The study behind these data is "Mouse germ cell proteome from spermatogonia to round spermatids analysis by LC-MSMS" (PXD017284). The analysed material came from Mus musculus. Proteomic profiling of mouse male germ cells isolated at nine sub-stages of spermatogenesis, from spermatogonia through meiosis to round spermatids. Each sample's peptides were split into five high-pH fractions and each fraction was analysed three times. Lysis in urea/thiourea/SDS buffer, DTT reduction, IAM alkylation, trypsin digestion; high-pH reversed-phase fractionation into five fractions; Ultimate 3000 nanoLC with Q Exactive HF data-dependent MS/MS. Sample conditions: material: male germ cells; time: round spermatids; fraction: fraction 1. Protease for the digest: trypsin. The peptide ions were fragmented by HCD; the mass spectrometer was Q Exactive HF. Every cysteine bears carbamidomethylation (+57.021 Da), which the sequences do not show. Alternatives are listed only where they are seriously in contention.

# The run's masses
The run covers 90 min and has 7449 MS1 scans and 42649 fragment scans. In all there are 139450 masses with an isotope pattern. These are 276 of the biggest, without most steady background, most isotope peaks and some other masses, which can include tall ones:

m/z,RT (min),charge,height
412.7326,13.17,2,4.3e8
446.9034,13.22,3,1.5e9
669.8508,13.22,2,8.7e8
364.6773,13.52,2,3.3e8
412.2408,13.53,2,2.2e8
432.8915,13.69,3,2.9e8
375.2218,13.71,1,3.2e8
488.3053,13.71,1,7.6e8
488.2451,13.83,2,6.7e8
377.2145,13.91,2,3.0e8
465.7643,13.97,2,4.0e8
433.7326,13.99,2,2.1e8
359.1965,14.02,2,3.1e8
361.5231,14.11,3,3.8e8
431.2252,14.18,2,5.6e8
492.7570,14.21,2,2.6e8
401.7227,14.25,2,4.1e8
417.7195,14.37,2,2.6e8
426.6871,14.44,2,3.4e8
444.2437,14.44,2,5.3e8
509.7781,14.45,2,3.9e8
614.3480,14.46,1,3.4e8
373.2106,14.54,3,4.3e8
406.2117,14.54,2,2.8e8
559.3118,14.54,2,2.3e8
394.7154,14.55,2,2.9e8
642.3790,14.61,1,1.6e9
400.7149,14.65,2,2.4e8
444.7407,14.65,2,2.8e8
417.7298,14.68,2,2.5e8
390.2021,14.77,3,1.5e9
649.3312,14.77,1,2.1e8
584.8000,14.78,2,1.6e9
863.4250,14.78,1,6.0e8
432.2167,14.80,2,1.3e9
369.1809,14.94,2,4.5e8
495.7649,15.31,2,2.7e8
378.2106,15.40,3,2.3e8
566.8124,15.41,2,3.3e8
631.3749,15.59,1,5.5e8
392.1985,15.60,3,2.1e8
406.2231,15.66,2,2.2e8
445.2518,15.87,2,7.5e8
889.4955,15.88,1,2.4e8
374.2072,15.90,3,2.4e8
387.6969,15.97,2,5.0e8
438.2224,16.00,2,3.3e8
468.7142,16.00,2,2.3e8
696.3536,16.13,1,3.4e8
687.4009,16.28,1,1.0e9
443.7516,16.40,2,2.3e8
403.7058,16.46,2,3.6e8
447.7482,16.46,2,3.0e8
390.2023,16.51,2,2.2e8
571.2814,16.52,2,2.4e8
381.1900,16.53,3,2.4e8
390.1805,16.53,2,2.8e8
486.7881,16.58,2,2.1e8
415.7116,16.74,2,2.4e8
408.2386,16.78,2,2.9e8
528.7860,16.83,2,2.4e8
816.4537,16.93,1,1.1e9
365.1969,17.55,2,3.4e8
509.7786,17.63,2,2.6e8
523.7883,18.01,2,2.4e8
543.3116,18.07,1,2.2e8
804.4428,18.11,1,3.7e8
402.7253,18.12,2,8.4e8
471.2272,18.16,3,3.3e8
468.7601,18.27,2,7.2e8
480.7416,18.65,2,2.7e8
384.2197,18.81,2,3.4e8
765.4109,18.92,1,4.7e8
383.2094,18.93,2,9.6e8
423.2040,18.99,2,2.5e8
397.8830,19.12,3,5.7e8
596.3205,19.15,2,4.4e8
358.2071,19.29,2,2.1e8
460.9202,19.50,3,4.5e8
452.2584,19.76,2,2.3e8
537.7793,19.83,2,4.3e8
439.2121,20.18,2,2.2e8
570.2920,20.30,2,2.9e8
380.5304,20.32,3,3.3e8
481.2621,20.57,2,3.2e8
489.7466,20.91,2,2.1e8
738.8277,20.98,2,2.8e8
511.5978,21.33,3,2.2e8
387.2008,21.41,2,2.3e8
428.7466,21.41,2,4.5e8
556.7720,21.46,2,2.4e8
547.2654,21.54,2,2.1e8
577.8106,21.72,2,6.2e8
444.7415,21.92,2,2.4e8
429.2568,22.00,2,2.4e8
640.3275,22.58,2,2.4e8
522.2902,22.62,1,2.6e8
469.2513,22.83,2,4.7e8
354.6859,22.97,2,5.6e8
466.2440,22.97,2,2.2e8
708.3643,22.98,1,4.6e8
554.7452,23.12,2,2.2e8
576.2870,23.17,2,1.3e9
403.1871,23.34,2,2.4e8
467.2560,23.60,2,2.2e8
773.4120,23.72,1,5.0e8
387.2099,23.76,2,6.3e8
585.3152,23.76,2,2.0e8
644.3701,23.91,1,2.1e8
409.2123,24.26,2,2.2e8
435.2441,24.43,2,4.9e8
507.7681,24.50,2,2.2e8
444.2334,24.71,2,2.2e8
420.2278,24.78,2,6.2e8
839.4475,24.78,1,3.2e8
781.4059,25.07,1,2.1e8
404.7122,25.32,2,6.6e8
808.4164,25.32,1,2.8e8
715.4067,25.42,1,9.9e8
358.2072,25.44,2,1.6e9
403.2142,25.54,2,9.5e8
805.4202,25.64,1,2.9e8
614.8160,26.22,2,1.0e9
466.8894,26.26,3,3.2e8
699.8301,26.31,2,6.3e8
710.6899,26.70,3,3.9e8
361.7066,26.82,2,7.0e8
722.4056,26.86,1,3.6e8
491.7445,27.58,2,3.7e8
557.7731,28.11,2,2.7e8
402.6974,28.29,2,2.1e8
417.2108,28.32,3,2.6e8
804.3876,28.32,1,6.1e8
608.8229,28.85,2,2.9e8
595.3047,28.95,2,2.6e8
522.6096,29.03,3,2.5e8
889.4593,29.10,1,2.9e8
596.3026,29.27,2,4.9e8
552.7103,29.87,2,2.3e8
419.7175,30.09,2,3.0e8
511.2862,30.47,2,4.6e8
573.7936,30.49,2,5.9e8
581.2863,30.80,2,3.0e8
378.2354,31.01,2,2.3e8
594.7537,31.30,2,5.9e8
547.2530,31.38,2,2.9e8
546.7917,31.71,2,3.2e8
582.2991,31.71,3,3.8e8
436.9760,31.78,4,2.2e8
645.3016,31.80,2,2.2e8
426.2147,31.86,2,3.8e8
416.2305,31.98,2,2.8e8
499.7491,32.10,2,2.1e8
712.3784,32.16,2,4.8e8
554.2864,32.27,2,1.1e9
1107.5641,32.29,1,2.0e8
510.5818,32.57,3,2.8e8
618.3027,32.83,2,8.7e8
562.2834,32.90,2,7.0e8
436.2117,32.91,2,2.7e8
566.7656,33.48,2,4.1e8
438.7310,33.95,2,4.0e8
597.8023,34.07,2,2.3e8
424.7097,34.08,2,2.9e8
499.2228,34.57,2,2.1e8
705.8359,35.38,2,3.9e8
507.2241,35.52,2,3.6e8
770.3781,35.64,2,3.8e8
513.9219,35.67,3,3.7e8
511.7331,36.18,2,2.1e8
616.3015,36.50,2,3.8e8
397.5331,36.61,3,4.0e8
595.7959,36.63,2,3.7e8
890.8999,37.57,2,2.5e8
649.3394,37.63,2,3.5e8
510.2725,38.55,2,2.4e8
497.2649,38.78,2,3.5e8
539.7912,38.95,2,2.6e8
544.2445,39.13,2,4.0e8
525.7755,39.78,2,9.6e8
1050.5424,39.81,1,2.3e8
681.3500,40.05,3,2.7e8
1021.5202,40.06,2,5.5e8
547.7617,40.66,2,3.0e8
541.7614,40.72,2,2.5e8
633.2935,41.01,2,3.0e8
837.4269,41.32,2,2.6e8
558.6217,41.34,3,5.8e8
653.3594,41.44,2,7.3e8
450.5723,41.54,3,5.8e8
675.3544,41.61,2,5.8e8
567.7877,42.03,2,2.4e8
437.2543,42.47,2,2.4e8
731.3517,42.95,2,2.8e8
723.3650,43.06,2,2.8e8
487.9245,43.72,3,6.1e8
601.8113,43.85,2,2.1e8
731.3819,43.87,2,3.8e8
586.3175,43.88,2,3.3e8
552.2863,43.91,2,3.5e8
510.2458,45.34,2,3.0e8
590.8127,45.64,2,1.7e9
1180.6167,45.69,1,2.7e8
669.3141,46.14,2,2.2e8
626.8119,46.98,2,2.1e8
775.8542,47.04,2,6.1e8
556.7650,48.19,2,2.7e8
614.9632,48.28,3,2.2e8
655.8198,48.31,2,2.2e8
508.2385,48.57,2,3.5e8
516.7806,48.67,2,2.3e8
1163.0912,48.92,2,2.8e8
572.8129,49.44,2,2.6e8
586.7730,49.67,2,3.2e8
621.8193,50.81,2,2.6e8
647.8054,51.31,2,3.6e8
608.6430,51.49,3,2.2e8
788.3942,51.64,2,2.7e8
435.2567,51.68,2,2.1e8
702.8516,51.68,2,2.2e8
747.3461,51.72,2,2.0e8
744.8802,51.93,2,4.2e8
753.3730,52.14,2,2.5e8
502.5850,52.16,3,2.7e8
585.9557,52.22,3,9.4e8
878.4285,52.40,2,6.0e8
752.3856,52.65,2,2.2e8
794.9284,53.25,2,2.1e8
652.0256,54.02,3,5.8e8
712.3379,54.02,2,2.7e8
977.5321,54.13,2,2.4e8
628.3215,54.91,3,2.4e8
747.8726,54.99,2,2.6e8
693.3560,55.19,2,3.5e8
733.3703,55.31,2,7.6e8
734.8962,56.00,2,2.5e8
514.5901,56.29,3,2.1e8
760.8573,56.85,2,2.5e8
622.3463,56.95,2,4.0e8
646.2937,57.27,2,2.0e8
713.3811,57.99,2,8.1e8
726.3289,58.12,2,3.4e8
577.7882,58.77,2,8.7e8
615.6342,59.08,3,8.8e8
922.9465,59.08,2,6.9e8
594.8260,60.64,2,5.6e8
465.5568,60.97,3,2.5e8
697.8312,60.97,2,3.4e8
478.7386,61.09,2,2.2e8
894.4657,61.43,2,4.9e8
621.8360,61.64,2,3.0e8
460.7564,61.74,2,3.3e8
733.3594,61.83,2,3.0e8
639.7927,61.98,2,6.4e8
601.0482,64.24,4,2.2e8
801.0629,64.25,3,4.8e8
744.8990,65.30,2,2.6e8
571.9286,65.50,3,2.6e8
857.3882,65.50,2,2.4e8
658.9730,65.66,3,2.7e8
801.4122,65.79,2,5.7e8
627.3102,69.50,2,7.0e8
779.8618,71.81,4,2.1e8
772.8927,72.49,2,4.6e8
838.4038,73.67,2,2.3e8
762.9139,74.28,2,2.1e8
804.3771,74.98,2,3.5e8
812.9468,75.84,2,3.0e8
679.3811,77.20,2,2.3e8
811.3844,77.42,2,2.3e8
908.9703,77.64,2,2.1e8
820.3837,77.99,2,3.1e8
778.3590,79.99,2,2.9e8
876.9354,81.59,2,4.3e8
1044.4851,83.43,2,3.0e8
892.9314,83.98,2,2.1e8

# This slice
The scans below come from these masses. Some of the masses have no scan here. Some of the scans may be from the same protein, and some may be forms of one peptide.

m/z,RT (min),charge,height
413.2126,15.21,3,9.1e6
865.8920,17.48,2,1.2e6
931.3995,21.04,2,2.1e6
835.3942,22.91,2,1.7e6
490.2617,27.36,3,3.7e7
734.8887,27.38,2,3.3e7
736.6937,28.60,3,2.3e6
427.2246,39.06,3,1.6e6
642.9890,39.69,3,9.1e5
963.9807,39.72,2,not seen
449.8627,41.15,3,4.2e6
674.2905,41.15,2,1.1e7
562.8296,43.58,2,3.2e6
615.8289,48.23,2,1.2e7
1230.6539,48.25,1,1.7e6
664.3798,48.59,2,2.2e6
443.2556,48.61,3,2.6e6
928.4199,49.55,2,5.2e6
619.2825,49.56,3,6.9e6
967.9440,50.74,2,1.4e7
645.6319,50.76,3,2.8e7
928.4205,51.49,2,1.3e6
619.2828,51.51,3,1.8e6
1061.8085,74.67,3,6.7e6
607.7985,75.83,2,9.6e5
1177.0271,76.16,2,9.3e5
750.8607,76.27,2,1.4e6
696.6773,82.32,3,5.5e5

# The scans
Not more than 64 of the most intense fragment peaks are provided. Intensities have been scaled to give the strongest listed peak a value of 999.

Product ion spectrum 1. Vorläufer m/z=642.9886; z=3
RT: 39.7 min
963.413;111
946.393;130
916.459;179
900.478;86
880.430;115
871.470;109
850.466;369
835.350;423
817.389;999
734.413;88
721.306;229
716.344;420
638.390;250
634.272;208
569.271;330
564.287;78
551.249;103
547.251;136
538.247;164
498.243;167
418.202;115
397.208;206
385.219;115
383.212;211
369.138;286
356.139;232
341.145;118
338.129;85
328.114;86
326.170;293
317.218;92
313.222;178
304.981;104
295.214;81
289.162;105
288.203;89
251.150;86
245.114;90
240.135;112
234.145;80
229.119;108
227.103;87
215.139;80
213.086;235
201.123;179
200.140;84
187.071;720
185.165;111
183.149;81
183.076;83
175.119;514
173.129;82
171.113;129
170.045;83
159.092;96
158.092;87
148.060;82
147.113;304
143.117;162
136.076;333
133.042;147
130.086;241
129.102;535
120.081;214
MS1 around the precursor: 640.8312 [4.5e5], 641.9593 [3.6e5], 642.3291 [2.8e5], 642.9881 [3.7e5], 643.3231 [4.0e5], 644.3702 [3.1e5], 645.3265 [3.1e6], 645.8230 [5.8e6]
Annotation:
y(1) 175.12
y(2) 289.16
y(3) 418.20
y(4) 547.25
y(5) 634.27
y(6) 721.31
y(7) 835.35
y(8) 963.41
b(2) 200.14
b(3) 313.22
b(6) 638.39
b(8) 850.47
y(1)-NH3 158.09
y(8)-NH3 946.39
b(3)-H2O 295.21
int(PID) 326.17
int(DPD) 328.11
int(PIDPD) 538.25
Shortlist:
1. KALPIDPDIQNSSEENR as its M+1 isotope (confidence 99%)
Protein: Spindle and centriole-associated protein 1 (Spice1, Q8C804)

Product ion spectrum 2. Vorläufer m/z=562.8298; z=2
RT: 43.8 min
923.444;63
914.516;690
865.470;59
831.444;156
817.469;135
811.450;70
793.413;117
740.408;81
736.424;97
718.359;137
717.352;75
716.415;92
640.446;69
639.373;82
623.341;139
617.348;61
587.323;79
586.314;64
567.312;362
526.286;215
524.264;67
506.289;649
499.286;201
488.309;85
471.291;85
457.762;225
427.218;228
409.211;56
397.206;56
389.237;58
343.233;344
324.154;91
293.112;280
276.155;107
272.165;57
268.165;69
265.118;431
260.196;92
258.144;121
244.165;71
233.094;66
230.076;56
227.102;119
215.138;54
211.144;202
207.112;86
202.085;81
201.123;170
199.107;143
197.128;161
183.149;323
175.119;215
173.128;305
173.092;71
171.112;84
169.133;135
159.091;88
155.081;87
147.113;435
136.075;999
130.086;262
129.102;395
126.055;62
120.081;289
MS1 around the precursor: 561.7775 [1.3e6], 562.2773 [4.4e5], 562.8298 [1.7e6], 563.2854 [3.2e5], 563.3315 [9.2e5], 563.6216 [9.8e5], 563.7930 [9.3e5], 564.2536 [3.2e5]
Annotation:
y(1) 147.11
y(2) 276.16
y(3) 389.24
y(4) 488.31
y(5) 617.35
y(6) 716.42
y(7) 817.47
y(8) 914.52
y(8)^2 457.76
y(9)^2 506.29
b(2) 211.14
b(7) 736.42
y(1)-H2O 129.10
y(1)-NH3 130.09
y(2)-H2O 258.14
a(2) 183.15
int(PTVE) 427.22
int(PTVEV) 526.29
int(PPTVEV) 623.34
int(PTVEVI) 639.37
Shortlist:
1. IPPTVEVIEK (confidence 99%)
Protein: Spindle and centriole-associated protein 1 (Spice1, Q8C804)

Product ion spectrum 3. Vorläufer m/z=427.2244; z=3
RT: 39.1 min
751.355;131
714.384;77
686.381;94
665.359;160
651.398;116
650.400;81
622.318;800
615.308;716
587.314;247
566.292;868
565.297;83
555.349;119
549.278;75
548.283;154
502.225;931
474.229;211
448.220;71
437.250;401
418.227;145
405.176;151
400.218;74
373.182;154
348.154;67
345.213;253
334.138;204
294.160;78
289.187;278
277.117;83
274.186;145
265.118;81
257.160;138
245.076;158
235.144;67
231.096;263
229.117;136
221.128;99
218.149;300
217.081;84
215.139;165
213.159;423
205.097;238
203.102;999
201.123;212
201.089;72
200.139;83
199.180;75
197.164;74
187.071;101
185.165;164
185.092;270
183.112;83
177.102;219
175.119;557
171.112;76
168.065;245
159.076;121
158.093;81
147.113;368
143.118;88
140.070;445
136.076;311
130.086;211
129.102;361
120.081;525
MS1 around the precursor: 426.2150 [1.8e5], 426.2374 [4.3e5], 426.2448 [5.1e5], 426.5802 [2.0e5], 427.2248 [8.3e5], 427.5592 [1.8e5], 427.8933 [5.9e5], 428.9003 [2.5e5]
Annotation:
y(1) 175.12
y(2) 274.19
y(3) 437.25
y(4) 566.29
y(5) 665.36
b(3) 373.18
b(4) 502.23
b(5) 615.31
b(6) 714.38
y(1)-NH3 158.09
y(2)-NH3 257.16
y(4)-H2O 548.28
a(4) 474.23
a(5) 587.31
a(6) 686.38
imm Y 136.08
Shortlist:
1. TRDELVEYVR (confidence 99%)
Protein: Coiled-coil domain-containing protein 91 (Ccdc91, Q9D8L5)

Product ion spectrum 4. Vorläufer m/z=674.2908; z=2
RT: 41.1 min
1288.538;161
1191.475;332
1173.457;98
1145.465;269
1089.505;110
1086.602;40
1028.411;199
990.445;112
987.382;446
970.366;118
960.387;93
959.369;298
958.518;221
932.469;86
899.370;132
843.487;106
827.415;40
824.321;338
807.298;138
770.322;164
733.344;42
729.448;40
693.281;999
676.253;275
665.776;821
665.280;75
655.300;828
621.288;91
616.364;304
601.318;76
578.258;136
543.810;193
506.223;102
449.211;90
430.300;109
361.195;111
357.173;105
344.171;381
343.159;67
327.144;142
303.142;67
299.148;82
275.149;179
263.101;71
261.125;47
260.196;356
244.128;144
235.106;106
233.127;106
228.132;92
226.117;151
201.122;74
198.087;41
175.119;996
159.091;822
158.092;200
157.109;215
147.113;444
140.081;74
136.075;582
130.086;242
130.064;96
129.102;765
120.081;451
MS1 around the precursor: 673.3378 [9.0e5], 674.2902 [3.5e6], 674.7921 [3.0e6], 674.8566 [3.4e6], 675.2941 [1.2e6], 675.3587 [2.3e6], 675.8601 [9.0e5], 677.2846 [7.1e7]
Annotation:
y(1) 175.12
y(2) 361.20
y(4) 655.30
y(5) 770.32
y(6) 899.37
y(7) 1028.41
y(8) 1191.48
b(3) 449.21
b(4) 578.26
b(5) 693.28
b(6) 824.32
b(7) 987.38
b(8) 1173.46
y(1)-H2O 157.11
y(1)-NH3 158.09
y(2)-NH3 344.17
b(2)-NH3 303.14
b(5)-NH3 676.25
b(6)-NH3 807.30
b(7)-NH3 970.37
a(8) 1145.47
p-H2O^2 665.28
p-NH3^2 665.78
imm Y 136.08
imm W 159.09
Shortlist:
1. RYEEDMYWR (confidence 99%)
Protein: Zinc finger RNA-binding protein (Zfr, O88532)

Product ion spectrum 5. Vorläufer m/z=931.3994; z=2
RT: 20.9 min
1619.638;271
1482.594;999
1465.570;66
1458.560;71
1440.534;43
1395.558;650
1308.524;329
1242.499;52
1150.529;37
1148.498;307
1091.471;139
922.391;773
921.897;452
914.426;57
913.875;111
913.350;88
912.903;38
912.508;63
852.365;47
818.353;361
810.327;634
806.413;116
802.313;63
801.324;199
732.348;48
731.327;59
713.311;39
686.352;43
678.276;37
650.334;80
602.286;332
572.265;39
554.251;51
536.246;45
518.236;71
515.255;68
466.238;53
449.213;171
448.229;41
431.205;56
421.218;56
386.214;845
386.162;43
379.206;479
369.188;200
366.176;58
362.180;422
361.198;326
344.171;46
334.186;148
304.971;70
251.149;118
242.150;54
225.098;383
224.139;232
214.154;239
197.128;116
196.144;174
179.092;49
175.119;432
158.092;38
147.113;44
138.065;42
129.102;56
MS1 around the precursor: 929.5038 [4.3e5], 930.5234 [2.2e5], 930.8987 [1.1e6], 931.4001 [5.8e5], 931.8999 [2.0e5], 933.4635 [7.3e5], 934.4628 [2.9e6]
Annotation:
y(1) 175.12
y(3) 386.21
y(4) 515.26
y(5) 602.29
y(6) 731.33
y(7) 818.35
y(9) 1091.47
y(10) 1148.50
y(11) 1308.52
y(12) 1395.56
y(13) 1482.59
y(14) 1619.64
y(14)^2 810.33
b(2) 242.15
b(3) 379.21
b(4) 466.24
y(1)-NH3 158.09
y(3)-NH3 369.19
y(7)-NH3 801.32
y(8)-NH3 914.43
y(13)-NH3 1465.57
b(2)-H2O 224.14
b(3)-H2O 361.20
b(3)-NH3 362.18
b(4)-H2O 448.23
b(4)-NH3 449.21
b(5)-NH3 536.25
b(13)-NH3 1458.56
a(2) 214.15
p-H2O^2 921.90
p-NH3^2 922.39
int(HS) 225.10
int(LH) 251.15
Shortlist:
1. QLHSSCGCLSESEPNR as its M+1 isotope (confidence 99%)
Protein: Nuclear pore complex protein Nup50 (Nup50l, Q3V2K7)

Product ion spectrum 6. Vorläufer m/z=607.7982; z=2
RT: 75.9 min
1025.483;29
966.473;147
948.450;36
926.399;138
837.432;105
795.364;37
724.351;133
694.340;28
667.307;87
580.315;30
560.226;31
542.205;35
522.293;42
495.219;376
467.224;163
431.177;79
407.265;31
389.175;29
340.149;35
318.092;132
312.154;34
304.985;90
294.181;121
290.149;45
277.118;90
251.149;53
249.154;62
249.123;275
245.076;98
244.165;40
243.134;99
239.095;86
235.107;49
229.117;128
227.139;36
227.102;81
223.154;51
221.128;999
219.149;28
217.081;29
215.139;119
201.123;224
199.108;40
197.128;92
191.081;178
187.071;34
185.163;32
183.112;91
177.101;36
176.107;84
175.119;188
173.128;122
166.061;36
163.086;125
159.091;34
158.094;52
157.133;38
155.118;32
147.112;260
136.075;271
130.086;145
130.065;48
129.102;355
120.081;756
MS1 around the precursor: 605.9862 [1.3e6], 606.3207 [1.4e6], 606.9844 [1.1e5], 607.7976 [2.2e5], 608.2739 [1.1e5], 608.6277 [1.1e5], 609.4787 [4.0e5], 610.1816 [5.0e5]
Annotation:
y(1) 147.11
y(2) 294.18
y(3) 407.27
y(4) 522.29
y(6) 724.35
y(7) 837.43
y(8) 966.47
b(2) 249.12
y(1)-H2O 129.10
y(1)-NH3 130.09
a(2) 221.13
int(LS-CO) 173.13
int(LS-H2O) 183.11
int(LS) 201.12
int(EL-CO) 215.14
int(DL) 229.12
int(EL) 243.13
int(FE) 277.12
int(SDD) 318.09
int(LSDD) 431.18
imm F 120.08
Shortlist:
1. TFELSDDLFK (confidence 99%)
Protein: Leucine-rich repeat and guanylate kinase domain-containing protein (Lrguk, Q9D5S7)

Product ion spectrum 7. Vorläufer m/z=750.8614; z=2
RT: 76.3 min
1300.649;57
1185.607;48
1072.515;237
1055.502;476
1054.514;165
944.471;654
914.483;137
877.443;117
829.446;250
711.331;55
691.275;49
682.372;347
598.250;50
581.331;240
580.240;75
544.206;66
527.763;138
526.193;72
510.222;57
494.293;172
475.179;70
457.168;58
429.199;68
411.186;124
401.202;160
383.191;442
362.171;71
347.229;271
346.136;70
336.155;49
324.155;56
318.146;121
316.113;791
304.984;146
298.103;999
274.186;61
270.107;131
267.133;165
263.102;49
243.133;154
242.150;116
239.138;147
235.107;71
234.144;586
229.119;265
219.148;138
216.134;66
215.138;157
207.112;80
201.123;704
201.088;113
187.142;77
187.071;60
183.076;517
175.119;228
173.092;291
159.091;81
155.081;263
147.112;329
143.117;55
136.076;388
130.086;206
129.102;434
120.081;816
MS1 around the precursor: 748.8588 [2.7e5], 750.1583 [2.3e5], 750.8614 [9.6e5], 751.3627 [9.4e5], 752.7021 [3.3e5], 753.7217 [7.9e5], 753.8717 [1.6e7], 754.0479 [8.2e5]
Annotation:
y(1) 147.11
y(2) 234.14
y(3) 347.23
y(4) 494.29
y(5) 581.33
y(6) 682.37
y(7) 829.45
y(8) 944.47
y(9) 1072.52
y(10) 1185.61
y(11) 1300.65
b(2) 201.09
b(3) 316.11
b(4) 429.20
y(1)-H2O 129.10
y(1)-NH3 130.09
y(2)-H2O 216.13
y(9)-H2O 1054.51
y(9)-NH3 1055.50
y(9)-H2O^2 527.76
b(2)-H2O 183.08
b(3)-H2O 298.10
b(4)-H2O 411.19
a(2) 173.09
a(4) 401.20
int(AD) 187.07
int(IS) 201.12
int(SF-CO) 207.11
int(DI) 229.12
int(SF) 235.11
int(IQ) 242.15
int(N(+0.98)F) 263.10
int(FTS-H2O) 318.15
int(FTS) 336.16
imm F 120.08
Shortlist:
1. EADIQN(+0.98)FTSFISK (confidence 99%)
Protein: Enoyl-CoA delta isomerase 1, mitochondrial (Eci1, P42125)

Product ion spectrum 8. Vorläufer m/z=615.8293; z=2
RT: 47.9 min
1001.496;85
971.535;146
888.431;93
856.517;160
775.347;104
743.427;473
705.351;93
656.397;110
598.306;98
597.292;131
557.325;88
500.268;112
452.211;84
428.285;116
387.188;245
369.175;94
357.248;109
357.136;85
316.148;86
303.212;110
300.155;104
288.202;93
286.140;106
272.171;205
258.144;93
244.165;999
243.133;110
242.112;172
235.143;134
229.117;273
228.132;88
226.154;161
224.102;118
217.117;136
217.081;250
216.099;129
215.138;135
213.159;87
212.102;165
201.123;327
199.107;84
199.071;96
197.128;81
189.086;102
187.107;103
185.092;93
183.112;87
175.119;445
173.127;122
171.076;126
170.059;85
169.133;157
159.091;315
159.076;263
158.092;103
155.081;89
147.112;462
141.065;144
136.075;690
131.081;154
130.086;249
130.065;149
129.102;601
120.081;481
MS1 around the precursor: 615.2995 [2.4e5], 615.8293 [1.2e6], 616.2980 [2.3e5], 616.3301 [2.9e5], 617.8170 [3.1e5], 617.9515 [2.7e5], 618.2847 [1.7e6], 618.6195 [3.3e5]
Annotation:
y(1) 147.11
y(2) 244.17
y(3) 357.25
y(4) 428.29
y(5) 557.33
y(6) 656.40
y(7) 743.43
y(8) 856.52
y(9) 971.54
b(2) 159.08
y(1)-H2O 129.10
y(1)-NH3 130.09
y(2)-H2O 226.15
b(2)-H2O 141.07
b(3)-H2O 242.11
b(4)-H2O 357.14
a(2) 131.08
int(VEA) 300.16
int(DLS) 316.15
int(SVEA) 387.19
Shortlist:
1. GTTDLSVEALPK (confidence 99%)
Protein: ESF1 homolog (Esf1, Q3V1V3)

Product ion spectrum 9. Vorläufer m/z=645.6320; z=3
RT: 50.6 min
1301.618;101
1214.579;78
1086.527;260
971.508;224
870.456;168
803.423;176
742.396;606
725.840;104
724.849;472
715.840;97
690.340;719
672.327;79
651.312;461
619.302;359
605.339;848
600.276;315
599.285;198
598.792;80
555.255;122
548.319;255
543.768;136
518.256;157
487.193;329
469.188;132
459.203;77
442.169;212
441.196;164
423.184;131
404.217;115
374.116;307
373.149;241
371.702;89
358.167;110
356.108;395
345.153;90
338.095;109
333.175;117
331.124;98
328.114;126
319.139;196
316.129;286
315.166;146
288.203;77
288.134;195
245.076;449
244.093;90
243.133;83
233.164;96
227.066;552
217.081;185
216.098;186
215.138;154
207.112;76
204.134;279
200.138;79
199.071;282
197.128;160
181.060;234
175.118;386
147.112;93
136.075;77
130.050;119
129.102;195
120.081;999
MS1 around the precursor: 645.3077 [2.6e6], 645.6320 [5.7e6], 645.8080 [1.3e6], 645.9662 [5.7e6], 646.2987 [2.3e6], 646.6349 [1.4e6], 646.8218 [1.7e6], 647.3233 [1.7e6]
Annotation:
y(1) 175.12
y(2) 288.20
y(4) 548.32
y(5) 605.34
y(6) 742.40
y(6)^2 371.70
y(7) 870.46
y(8) 971.51
y(9) 1086.53
y(9)^2 543.77
y(10) 1214.58
y(11) 1301.62
y(11)^2 651.31
y(12)^2 724.85
b(2) 245.08
b(3) 374.12
y(10)-H2O^2 598.79
y(10)-NH3^2 599.29
y(12)-H2O^2 715.84
b(2)-H2O 227.07
b(3)-H2O 356.11
b(4)-H2O 469.19
a(2) 217.08
int(EI-CO) 215.14
int(SQ) 216.10
int(EI) 243.13
int(QD) 244.09
int(SQD) 331.12
imm F 120.08
imm Y 136.08
Shortlist:
1. EDEIFSQDTQHGPYLR (confidence 99%)
Protein: Radial spoke head protein 6 homolog A (Rsph6a, Q8CDR2)

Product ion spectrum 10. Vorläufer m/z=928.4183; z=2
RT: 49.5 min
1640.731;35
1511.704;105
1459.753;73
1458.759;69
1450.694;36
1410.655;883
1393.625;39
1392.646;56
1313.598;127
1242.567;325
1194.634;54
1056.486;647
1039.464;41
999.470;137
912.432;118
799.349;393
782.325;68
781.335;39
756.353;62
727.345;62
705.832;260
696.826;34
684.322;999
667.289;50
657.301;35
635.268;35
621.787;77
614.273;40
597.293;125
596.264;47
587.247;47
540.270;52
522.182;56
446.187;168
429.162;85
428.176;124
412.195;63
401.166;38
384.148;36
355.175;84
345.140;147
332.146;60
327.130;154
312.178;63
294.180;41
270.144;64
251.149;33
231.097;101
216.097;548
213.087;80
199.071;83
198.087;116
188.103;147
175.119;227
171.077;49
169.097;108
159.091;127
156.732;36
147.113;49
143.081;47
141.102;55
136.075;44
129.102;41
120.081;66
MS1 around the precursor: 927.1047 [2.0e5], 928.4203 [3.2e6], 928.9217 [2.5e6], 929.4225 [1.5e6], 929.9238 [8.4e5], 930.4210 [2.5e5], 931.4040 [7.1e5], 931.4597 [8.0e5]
Annotation:
y(1) 175.12
y(2) 312.18
y(4) 540.27
y(5) 597.29
y(6) 684.32
y(7) 799.35
y(8) 912.43
y(9) 999.47
y(10) 1056.49
y(11) 1242.57
y(11)^2 621.79
y(12) 1313.60
y(12)^2 657.30
y(13) 1410.66
y(13)^2 705.83
y(14) 1511.70
y(14)^2 756.35
y(15) 1640.73
b(2) 216.10
b(3) 345.14
b(4) 446.19
b(6) 614.27
y(7)-H2O 781.34
y(7)-NH3 782.33
y(10)-NH3 1039.46
y(13)-H2O 1392.65
y(13)-NH3 1393.63
y(13)-H2O^2 696.83
b(2)-H2O 198.09
b(2)-NH3 199.07
b(3)-H2O 327.13
b(4)-H2O 428.18
b(4)-NH3 429.16
b(6)-H2O 596.26
a(2) 188.10
int(PA-CO) 141.10
int(PA) 169.10
int(TE-H2O) 213.09
int(TE) 231.10
int(TPA) 270.14
int(TET) 332.15
int(PAW) 355.18
int(PAWG) 412.20
imm W 159.09
Shortlist:
1. NTETPAWGSLN(+0.98)SGPMHR (confidence 99%)
Protein: Nuclear pore complex protein Nup50 (Nup50l, Q3V2K7)

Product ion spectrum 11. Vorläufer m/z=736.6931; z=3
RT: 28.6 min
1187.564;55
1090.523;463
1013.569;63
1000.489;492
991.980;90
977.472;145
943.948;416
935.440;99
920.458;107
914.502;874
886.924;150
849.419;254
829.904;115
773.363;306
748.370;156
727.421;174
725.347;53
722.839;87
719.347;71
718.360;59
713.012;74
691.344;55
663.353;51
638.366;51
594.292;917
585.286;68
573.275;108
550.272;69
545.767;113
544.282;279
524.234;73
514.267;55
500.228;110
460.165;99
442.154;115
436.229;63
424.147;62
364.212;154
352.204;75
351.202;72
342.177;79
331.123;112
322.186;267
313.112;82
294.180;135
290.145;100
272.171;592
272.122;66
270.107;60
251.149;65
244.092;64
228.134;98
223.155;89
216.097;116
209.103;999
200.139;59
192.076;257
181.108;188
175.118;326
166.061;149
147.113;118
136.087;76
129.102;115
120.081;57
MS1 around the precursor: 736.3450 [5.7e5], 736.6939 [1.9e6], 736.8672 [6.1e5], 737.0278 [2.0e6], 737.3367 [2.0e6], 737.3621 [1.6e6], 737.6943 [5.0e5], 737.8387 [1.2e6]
Annotation:
y(1) 175.12
y(2) 272.17
y(6) 727.42
y(6)^2 364.21
y(9)^2 514.27
y(14)^2 722.84
y(15)^2 773.36
y(16)^2 829.90
y(17)^2 886.92
y(18)^2 943.95
y(19)^2 1000.49
y(20)^3 713.01
b(2) 209.10
b(3) 322.19
b(4) 436.23
b(5) 550.27
b(6) 663.35
y(18)-NH3^2 935.44
y(19)-NH3^2 991.98
b(9)-H2O 920.46
b(10)-H2O 977.47
a(2) 181.11
int(LN-CO) 200.14
int(HL-CO) 223.16
int(LN) 228.13
int(GGE) 244.09
int(HL) 251.15
int(SGGE) 331.12
int(LNN) 342.18
Shortlist:
1. AHLNNITSSGGEQGDGLREPR (confidence 99%)
Protein: Spindle and centriole-associated protein 1 (Spice1, Q8C804)

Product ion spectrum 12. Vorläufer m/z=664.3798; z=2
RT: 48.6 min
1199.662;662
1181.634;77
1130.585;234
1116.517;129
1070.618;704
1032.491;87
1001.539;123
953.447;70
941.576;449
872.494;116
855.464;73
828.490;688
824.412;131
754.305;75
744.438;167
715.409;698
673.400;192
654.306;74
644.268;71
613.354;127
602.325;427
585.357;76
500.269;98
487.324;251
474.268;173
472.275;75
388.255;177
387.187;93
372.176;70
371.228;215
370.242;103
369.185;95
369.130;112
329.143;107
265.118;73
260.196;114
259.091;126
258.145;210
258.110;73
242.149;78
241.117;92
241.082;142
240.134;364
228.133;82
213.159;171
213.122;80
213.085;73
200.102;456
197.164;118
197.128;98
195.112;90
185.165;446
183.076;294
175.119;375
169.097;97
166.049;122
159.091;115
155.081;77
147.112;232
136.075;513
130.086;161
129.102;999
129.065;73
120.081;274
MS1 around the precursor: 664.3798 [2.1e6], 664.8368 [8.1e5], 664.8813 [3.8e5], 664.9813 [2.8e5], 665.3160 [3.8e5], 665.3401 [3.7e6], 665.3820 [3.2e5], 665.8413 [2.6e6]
Annotation:
y(1) 175.12
y(4) 474.27
y(5) 602.33
y(6) 715.41
y(7) 828.49
y(8) 941.58
y(9) 1070.62
y(10) 1199.66
b(2) 258.15
b(3) 387.19
b(4) 500.27
b(5) 613.35
b(2)-H2O 240.13
b(2)-NH3 241.12
a(4) 472.28
a(5) 585.36
int(EEL) 372.18
Shortlist:
1. KEELLIQAVER (confidence 99%)
Protein: ESF1 homolog (Esf1, Q3V1V3)
Likely also present: AQEEQAWVQLK (2+, m/z 665.34): y(1) 147.11, b(2) 200.10, y(2) 260.20, b(3) 329.14, y(3) 388.26, y(4) 487.32, y(5) 673.40, y(6) 744.44, y(7) 872.49, y(8) 1001.54, y(9) 1130.59

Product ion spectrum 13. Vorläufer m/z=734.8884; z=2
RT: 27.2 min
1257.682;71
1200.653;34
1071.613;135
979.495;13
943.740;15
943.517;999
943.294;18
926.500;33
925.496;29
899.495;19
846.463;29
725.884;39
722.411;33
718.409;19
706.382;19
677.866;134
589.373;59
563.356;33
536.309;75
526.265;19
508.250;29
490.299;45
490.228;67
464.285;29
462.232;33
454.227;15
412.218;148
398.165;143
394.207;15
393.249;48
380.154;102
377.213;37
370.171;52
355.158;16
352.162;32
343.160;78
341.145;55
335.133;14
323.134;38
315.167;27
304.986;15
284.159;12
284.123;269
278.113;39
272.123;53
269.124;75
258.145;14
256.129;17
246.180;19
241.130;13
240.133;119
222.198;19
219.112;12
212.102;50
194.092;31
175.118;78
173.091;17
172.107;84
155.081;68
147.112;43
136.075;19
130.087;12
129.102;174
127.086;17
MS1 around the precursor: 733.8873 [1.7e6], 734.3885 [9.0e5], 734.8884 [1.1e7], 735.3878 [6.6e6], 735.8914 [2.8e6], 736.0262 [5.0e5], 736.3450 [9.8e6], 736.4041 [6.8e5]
Annotation:
y(1) 175.12
y(3) 377.21
y(4) 490.30
y(5) 589.37
y(6) 718.41
y(7) 846.46
y(8) 943.52
y(9) 1071.61
y(9)^2 536.31
y(10) 1200.65
y(11) 1257.68
y(12)^2 677.87
y(13)^2 706.38
b(3) 212.10
b(4) 269.12
b(5) 398.17
b(6) 526.27
y(8)-H2O 925.50
y(8)-NH3 926.50
b(3)-H2O 194.09
b(5)-H2O 380.15
b(6)-H2O 508.25
a(4) 241.13
a(5) 370.17
p-H2O^2 725.88
int(GP-CO) 127.09
int(GP) 155.08
int(EK-H2O) 240.13
int(EK) 258.15
int(PGE) 284.12
int(GEK) 315.17
int(GPGE) 341.15
int(PQE) 355.16
int(PGEK) 412.22
int(PQEV) 454.23
Shortlist:
1. GGPGEKPQEVLTTR (confidence 99%)
Protein: Nuclear pore complex protein Nup50 (Nup50l, Q3V2K7)

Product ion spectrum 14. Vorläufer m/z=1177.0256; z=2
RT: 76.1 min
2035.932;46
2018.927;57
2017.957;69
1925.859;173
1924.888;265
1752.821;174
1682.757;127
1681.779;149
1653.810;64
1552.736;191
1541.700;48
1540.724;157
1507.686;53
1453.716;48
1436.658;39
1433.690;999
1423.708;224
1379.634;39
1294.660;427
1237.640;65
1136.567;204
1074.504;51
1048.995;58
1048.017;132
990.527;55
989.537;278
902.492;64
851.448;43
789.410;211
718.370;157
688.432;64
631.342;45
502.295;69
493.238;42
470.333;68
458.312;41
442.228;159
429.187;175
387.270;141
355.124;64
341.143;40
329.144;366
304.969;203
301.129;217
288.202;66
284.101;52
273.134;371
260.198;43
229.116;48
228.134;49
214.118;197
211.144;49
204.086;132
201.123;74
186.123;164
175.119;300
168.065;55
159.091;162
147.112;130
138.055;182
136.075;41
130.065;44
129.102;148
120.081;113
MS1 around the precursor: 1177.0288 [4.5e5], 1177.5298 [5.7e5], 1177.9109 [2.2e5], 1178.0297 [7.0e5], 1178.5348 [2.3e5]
Annotation:
y(1) 175.12
y(2) 288.20
y(3) 387.27
y(4) 502.30
y(5) 631.34
y(6) 718.37
y(7) 789.41
y(8) 902.49
y(9) 989.54
y(11) 1237.64
y(12) 1294.66
y(13) 1423.71
y(14) 1552.74
y(15) 1681.78
y(16) 1752.82
y(18) 1924.89
b(2) 301.13
b(3) 429.19
b(2)-NH3 284.10
a(2) 273.13
int(SL) 201.12
imm F 120.08
imm W 159.09
Shortlist:
1. NWQGDAEEEGTFSLASEDVLR (confidence 99%)
Protein: Nuclear pore complex protein Nup50 (Nup50l, Q3V2K7)

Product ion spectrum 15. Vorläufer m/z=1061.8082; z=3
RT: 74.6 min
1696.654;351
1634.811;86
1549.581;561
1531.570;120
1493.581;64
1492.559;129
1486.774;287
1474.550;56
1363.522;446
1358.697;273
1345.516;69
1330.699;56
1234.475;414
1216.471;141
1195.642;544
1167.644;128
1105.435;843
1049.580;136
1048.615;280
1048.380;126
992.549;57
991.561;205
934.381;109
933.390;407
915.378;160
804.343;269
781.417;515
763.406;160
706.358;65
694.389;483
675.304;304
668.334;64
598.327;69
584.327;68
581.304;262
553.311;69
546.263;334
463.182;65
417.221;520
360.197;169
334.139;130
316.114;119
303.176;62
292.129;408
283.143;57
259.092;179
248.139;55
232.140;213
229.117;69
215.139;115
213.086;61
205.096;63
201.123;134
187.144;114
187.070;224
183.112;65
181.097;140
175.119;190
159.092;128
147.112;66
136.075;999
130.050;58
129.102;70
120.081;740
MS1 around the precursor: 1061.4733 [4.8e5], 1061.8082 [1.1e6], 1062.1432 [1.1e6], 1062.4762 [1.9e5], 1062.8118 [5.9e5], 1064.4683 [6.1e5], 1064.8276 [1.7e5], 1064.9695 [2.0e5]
Annotation:
y(1) 175.12
y(2) 232.14
y(3) 303.18
y(4) 360.20
y(5) 417.22
y(6) 546.26
y(7) 675.30
y(8) 804.34
y(9) 933.39
y(11) 1105.44
y(12) 1234.48
y(13) 1363.52
y(14) 1492.56
y(15) 1549.58
y(16) 1696.65
b(2) 201.12
b(6) 581.30
b(7) 694.39
b(8) 781.42
b(10) 991.56
b(12) 1195.64
b(12)^2 598.33
b(13) 1358.70
b(14) 1486.77
y(9)-H2O 915.38
y(12)-H2O 1216.47
y(13)-H2O 1345.52
y(14)-H2O 1474.55
y(15)-H2O 1531.57
b(2)-H2O 183.11
b(8)-H2O 763.41
a(6) 553.31
a(12) 1167.64
int(GE) 187.07
int(GF) 205.10
int(EE) 259.09
int(YQ) 292.13
int(GEE) 316.11
int(FGE) 334.14
int(FGEE) 463.18
int(PLGFYQ) 706.36
imm F 120.08
imm Y 136.08
Shortlist:
1. ISAATHISPLGFYQFGEEEGDEEEEGGAGR as its M+1 isotope (confidence 99%)
Protein: Radial spoke head protein 6 homolog A (Rsph6a, Q8CDR2)

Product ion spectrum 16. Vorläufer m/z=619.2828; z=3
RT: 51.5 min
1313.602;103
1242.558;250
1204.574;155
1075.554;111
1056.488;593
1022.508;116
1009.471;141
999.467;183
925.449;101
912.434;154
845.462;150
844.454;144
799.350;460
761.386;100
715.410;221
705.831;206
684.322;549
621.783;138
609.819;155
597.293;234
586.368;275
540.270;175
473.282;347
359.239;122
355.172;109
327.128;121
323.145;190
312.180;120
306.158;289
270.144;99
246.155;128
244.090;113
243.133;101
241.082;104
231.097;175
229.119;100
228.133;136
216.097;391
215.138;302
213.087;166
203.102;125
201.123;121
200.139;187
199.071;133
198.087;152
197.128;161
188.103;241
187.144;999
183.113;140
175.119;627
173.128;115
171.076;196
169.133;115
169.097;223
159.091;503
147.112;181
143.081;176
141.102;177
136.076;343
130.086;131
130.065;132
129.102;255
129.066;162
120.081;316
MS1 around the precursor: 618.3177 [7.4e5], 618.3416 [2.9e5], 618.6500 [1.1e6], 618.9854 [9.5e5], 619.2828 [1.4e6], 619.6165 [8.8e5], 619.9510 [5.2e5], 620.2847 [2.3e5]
The same neutral mass as scan 10, in a different charge state, but 2 min later. The peaks in common include that scan's y(7), y(8), y(9), y(10), y(11), y(11)^2, y(12) and y(13)^2.
Annotation:
y(1) 175.12
y(2) 312.18
y(4) 540.27
y(5) 597.29
y(6) 684.32
y(7) 799.35
y(8) 912.43
y(9) 999.47
y(10) 1056.49
y(11) 1242.56
y(11)^2 621.78
y(12) 1313.60
y(13)^2 705.83
b(2) 216.10
b(2)-H2O 198.09
b(2)-NH3 199.07
b(3)-H2O 327.13
a(2) 188.10
int(TPA) 270.14
imm W 159.09
Shortlist:
1. NTETPAWGSLN(+0.98)SGPMHR (confidence 99%)
Protein: Nuclear pore complex protein Nup50 (Nup50l, Q3V2K7)

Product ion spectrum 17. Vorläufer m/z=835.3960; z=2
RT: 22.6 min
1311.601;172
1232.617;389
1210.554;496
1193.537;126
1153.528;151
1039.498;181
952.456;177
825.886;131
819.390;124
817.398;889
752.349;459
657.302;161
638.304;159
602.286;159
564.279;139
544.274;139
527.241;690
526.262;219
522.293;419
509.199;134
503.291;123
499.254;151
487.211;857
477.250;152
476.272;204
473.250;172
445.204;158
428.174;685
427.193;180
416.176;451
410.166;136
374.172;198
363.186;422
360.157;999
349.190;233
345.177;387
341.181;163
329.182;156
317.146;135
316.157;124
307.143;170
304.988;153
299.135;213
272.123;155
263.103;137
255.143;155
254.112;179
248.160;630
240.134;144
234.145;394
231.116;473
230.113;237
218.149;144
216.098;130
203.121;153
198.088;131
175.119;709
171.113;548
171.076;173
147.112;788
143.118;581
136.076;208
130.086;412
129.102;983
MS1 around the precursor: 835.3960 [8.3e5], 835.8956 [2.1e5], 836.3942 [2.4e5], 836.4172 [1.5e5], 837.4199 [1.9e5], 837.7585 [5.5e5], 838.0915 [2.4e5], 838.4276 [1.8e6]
Annotation:
y(1) 147.11
y(2) 248.16
y(3) 363.19
y(6) 638.30
y(7) 752.35
y(9) 952.46
y(10) 1039.50
y(11) 1153.53
y(12) 1210.55
y(13) 1311.60
b(2) 171.11
y(1)-H2O 129.10
y(1)-NH3 130.09
y(3)-H2O 345.18
y(12)-NH3 1193.54
b(3)-H2O 240.13
b(4)-H2O 341.18
b(6)-H2O 499.25
a(2) 143.12
Shortlist:
1. GLSTTGNSSLNSTSN(+0.98)TK (confidence 95%)
Protein: Zinc finger RNA-binding protein (Zfr, O88532)

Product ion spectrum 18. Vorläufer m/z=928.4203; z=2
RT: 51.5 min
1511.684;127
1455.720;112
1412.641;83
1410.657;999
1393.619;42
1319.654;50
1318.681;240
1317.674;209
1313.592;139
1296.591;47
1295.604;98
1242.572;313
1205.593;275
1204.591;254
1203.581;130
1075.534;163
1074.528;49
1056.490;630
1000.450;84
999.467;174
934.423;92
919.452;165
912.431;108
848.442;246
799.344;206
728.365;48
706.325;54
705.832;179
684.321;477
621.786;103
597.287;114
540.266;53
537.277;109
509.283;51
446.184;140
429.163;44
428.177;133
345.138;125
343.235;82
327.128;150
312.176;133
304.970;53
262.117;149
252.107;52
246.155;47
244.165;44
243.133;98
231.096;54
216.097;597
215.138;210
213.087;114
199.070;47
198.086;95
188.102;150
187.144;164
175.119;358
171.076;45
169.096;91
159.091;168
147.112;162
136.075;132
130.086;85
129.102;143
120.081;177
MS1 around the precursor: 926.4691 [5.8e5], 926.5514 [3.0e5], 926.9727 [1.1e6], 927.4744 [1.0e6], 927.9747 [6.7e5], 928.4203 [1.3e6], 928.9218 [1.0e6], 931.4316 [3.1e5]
The same neutral mass as scan 16, in a different charge state and at about the same time. Shared peaks include scan 16's y(7), y(8), y(9), y(10), y(11), y(11)^2, y(12) and y(13)^2.
Annotation:
y(1) 175.12
y(2) 312.18
y(4) 540.27
y(5) 597.29
y(6) 684.32
y(7) 799.34
y(8) 912.43
y(9) 999.47
y(10) 1056.49
y(11) 1242.57
y(11)^2 621.79
y(12) 1313.59
y(13) 1410.66
y(13)^2 705.83
y(14) 1511.68
b(2) 216.10
b(3) 345.14
b(4) 446.18
y(12)-H2O 1295.60
y(12)-NH3 1296.59
y(13)-NH3 1393.62
b(2)-H2O 198.09
b(2)-NH3 199.07
b(3)-H2O 327.13
b(4)-H2O 428.18
b(4)-NH3 429.16
a(2) 188.10
int(PA) 169.10
int(TE-H2O) 213.09
int(TE) 231.10
imm W 159.09
Shortlist:
1. NTETPAWGSLN(+0.98)SGPMHR (confidence 99%)
Protein: Nuclear pore complex protein Nup50 (Nup50l, Q3V2K7)

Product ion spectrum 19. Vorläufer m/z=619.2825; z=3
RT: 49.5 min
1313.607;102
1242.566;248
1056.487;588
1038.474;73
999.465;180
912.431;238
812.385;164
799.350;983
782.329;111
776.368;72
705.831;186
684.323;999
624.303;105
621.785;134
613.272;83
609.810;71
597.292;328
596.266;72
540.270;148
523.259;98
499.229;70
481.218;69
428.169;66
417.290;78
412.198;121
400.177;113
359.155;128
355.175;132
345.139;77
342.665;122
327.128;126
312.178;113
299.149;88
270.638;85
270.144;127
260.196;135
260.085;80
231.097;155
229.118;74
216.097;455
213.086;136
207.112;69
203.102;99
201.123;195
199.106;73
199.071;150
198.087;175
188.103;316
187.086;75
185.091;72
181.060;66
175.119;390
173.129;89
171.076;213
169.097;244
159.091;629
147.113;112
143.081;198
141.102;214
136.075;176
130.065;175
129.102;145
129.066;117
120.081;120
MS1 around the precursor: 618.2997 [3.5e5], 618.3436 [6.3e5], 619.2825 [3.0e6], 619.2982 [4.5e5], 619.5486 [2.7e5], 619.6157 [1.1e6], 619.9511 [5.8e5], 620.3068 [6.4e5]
Same neutral mass as scan 18, in a different charge state, but 2 min earlier. Recurring here: that scan's y(7), y(8), y(9), y(10), y(11), y(11)^2, y(12) and y(13)^2.
Annotation:
y(1) 175.12
y(2) 312.18
y(4) 540.27
y(4)^2 270.64
y(5) 597.29
y(5)^2 299.15
y(6) 684.32
y(6)^2 342.67
y(7) 799.35
y(7)^2 400.18
y(8) 912.43
y(9) 999.47
y(10) 1056.49
y(11) 1242.57
y(11)^2 621.79
y(12) 1313.61
y(13)^2 705.83
b(2) 216.10
b(3) 345.14
y(7)-NH3 782.33
y(10)-H2O 1038.47
b(2)-H2O 198.09
b(2)-NH3 199.07
b(3)-H2O 327.13
b(6)-H2O 596.27
a(2) 188.10
int(PA-CO) 141.10
int(PA) 169.10
int(SL-CO) 173.13
int(TP) 199.11
int(SL) 201.12
int(TE-CO) 203.10
int(TE-H2O) 213.09
int(LN(+0.98)) 229.12
int(TE) 231.10
int(N(+0.98)SG) 260.09
int(TPA) 270.14
int(PAW) 355.18
int(PAWG) 412.20
int(PAWGS) 499.23
imm W 159.09
Shortlist:
1. NTETPAWGSLN(+0.98)SGPMHR (confidence 99%)
Protein: Nuclear pore complex protein Nup50 (Nup50l, Q3V2K7)

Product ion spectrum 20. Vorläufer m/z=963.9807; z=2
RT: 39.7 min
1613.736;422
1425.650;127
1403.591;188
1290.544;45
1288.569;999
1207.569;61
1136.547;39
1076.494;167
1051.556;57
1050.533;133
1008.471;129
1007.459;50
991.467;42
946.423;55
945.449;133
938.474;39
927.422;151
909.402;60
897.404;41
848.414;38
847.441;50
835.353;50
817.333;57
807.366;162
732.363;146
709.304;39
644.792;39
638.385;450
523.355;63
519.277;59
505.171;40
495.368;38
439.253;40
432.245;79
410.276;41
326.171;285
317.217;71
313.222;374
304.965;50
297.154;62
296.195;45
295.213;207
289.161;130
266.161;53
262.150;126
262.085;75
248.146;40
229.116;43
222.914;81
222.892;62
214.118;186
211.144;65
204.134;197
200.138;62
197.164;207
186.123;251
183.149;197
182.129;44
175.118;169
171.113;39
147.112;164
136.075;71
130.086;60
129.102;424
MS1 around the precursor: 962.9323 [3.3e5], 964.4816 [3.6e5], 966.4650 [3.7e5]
Annotation:
y(1) 175.12
y(2) 289.16
y(7) 835.35
y(9) 1076.49
y(11) 1288.57
y(11)^2 644.79
y(12) 1403.59
y(14) 1613.74
y(14)^2 807.37
b(2) 200.14
b(3) 313.22
b(4) 410.28
b(5) 523.36
b(6) 638.39
y(7)-H2O 817.33
b(2)-H2O 182.13
b(3)-H2O 295.21
b(3)-NH3 296.20
int(LP-CO) 183.15
int(LP) 211.14
int(ID) 229.12
int(PID) 326.17
int(LPID) 439.25
Shortlist:
1. KALPIDPDIQNSSEENR as its M+1 isotope (confidence 99%)
Protein: Spindle and centriole-associated protein 1 (Spice1, Q8C804)

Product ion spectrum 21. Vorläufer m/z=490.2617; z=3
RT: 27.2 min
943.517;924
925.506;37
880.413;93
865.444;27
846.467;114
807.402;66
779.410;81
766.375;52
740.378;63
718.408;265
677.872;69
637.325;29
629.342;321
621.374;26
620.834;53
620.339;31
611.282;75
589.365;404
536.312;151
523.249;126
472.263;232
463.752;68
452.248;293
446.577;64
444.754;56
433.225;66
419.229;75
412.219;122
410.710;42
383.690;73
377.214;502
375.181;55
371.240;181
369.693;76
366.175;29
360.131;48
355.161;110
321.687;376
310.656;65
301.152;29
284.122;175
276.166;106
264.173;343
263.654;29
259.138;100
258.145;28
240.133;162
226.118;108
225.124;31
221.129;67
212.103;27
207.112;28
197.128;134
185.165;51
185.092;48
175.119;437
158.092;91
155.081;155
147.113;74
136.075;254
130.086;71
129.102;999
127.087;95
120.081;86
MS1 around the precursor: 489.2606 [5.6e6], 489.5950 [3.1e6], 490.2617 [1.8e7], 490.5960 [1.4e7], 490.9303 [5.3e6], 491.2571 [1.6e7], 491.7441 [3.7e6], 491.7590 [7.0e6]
Same neutral mass as scan 13, in a different charge state and at about the same time. Recurring here: scan 13's y(1), y(3), y(5), y(6), y(7), y(8), y(9)^2 and y(12)^2.
Annotation:
y(1) 175.12
y(2) 276.17
y(3) 377.21
y(5) 589.37
y(6) 718.41
y(7) 846.47
y(8) 943.52
y(8)^2 472.26
y(9)^2 536.31
y(11)^2 629.34
y(12)^2 677.87
y(12)^3 452.25
b(3) 212.10
b(9) 880.41
y(1)-NH3 158.09
y(2)-NH3 259.14
y(8)-H2O 925.51
y(8)-NH3^2 463.75
y(11)-H2O^2 620.34
y(11)-NH3^2 620.83
int(GP-CO) 127.09
int(GP) 155.08
int(PQ) 226.12
int(EK-H2O) 240.13
int(EK) 258.15
int(PGE) 284.12
int(PQE) 355.16
int(PGEK) 412.22
int(PGEKPQ) 637.33
Shortlist:
1. GGPGEKPQEVLTTR (confidence 99%)
Protein: Nuclear pore complex protein Nup50 (Nup50l, Q3V2K7)

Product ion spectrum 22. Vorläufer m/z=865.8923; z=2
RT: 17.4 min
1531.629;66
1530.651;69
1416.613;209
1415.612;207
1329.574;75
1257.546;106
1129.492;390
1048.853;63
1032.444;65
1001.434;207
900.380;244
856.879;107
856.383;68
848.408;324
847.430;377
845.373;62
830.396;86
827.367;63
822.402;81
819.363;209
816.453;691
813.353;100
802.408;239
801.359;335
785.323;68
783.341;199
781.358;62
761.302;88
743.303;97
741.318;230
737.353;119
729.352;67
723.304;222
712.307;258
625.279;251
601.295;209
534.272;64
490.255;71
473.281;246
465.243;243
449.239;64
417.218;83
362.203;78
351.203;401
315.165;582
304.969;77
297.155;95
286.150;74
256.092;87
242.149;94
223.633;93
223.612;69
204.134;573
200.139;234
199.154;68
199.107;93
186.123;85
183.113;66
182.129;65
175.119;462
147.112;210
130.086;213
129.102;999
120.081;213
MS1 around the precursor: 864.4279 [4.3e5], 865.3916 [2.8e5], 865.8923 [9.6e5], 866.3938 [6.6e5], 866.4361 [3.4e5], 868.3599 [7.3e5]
Annotation:
y(1) 147.11
y(2) 204.13
y(3) 351.20
y(4) 465.24
y(5) 625.28
y(6) 712.31
y(7) 813.35
y(8) 900.38
y(9) 1001.43
y(11) 1129.49
y(12) 1257.55
y(14) 1415.61
y(15) 1530.65
y(16)^2 801.36
b(2) 200.14
b(3) 315.17
b(6) 601.30
b(8) 729.35
b(9) 830.40
y(1)-H2O 129.10
y(1)-NH3 130.09
y(2)-H2O 186.12
b(2)-H2O 182.13
b(2)-NH3 183.11
b(3)-H2O 297.16
b(16)-H2O^2 783.34
a(9) 802.41
p-H2O^2 856.38
p-NH3^2 856.88
imm F 120.08
y(14) 13C 1416.61
Shortlist:
1. KAN(+0.98)SAQGATSTSCNFGK as its M+1 isotope (confidence 85%)
2. something else (confidence 15%)
Protein: Nuclear pore complex protein Nup50 (Nup50l, Q3V2K7)

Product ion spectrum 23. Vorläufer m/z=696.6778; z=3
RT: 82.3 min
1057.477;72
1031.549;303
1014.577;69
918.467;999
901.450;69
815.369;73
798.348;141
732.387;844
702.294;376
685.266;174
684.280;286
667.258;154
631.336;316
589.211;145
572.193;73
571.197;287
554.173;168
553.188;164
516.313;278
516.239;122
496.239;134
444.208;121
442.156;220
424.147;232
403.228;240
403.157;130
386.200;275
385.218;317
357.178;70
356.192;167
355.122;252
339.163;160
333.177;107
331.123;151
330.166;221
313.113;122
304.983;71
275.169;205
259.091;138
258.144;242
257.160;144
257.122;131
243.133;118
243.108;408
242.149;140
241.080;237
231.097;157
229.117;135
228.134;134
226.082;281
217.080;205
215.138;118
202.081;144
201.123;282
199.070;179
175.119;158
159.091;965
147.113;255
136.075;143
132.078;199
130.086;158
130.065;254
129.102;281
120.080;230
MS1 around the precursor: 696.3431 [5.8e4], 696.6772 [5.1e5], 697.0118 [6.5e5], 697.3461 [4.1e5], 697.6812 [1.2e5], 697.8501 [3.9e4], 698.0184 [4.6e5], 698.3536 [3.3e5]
Annotation:
y(1) 147.11
y(2) 275.17
y(3) 403.23
y(4) 516.31
y(5) 631.34
y(6) 732.39
y(7) 918.47
y(8) 1031.55
b(2) 259.09
b(5) 589.21
b(6) 702.29
b(7) 815.37
b(9) 1057.48
y(1)-H2O 129.10
y(1)-NH3 130.09
y(2)-H2O 257.16
y(2)-NH3 258.14
y(3)-H2O 385.22
y(3)-NH3 386.20
y(7)-NH3 901.45
b(2)-H2O 241.08
b(3)-H2O 355.12
b(4)-H2O 442.16
b(5)-H2O 571.20
b(6)-H2O 684.28
b(6)-NH3 685.27
b(7)-NH3 798.35
a(2) 231.10
int(SE-H2O) 199.07
int(DI-CO) 201.12
int(NS) 202.08
int(EL-CO) 215.14
int(SE) 217.08
int(IN) 228.13
int(DI) 229.12
int(QL) 242.15
int(NQ) 243.11
int(EL) 243.13
int(QQ) 257.12
int(ENS-H2O) 313.11
int(SEL) 330.17
int(ENS) 331.12
int(INQ) 356.19
int(DIQ) 357.18
int(WTD) 403.16
int(NSEL) 444.21
imm W 159.09
Shortlist:
1. EENSELINQLWTDIQQK (confidence 99%)
Protein: Spindle and centriole-associated protein 1 (Spice1, Q8C804)

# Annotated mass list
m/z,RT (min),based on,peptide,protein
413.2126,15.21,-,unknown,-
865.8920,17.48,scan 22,KAN(+0.98)SAQGATSTSCNFGK as its M+1 isotope,Nup50l
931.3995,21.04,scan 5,QLHSSCGCLSESEPNR as its M+1 isotope,Nup50l
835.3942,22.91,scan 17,GLSTTGNSSLNSTSN(+0.98)TK,Zfr
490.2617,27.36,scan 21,GGPGEKPQEVLTTR,Nup50l
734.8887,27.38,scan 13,GGPGEKPQEVLTTR,Nup50l
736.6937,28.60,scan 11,AHLNNITSSGGEQGDGLREPR,Spice1
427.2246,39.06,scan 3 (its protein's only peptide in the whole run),TRDELVEYVR,Ccdc91 (rests on one peptide)
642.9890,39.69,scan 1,KALPIDPDIQNSSEENR as its M+1 isotope,Spice1
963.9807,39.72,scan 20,KALPIDPDIQNSSEENR as its M+1 isotope,Spice1
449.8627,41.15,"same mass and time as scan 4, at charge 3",RYEEDMYWR,Zfr
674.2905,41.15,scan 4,RYEEDMYWR,Zfr
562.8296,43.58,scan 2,IPPTVEVIEK,Spice1
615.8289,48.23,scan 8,GTTDLSVEALPK,Esf1
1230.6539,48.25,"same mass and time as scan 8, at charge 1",GTTDLSVEALPK,Esf1
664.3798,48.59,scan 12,KEELLIQAVER,Esf1
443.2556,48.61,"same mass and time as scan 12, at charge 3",KEELLIQAVER,Esf1
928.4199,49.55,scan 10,NTETPAWGSLN(+0.98)SGPMHR,Nup50l
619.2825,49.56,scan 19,NTETPAWGSLN(+0.98)SGPMHR,Nup50l
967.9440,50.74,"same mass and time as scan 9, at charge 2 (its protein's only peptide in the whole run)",EDEIFSQDTQHGPYLR,Rsph6a (rests on one peptide)
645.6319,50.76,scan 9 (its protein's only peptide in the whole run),EDEIFSQDTQHGPYLR,Rsph6a (rests on one peptide)
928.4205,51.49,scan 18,NTETPAWGSLN(+0.98)SGPMHR,Nup50l
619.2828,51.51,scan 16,NTETPAWGSLN(+0.98)SGPMHR,Nup50l
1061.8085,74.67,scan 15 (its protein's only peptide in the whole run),ISAATHISPLGFYQFGEEEGDEEEEGGAGR as its M+1 isotope,Rsph6a (rests on one peptide)
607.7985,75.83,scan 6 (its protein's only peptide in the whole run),TFELSDDLFK,Lrguk (rests on one peptide)
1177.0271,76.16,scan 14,NWQGDAEEEGTFSLASEDVLR,Nup50l
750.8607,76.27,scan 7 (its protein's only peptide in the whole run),EADIQN(+0.98)FTSFISK,Eci1 (rests on one peptide)
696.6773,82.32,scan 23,EENSELINQLWTDIQQK,Spice1

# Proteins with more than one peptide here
- Scans 1, 2, 11, 20 and 23: 4 peptides of Spindle and centriole-associated protein 1 (Spice1, Q8C804). These scans cover residues 212-228, 570-579, 586-602 and 688-708 of its 860 residues.
- Scans 4 and 17: 2 peptides of Zinc finger RNA-binding protein (Zfr, O88532). These scans cover residues 468-484 and 661-669 of its 1074 residues.
- Scans 5, 10, 13, 14, 16, 18, 19, 21 and 22: 5 peptides of Nuclear pore complex protein Nup50 (Nup50l, Q3V2K7). These scans cover residues 14-34, 73-86, 188-203 and 237-270 of its 440 residues.
- Scans 8 and 12: 2 peptides of ESF1 homolog (Esf1, Q3V1V3). These scans cover residues 173-184 and 794-804 of its 845 residues.
- Scans 9 and 15: 2 peptides of Radial spoke head protein 6 homolog A (Rsph6a, Q8CDR2). These scans cover residues 146-161 and 479-508 of its 708 residues.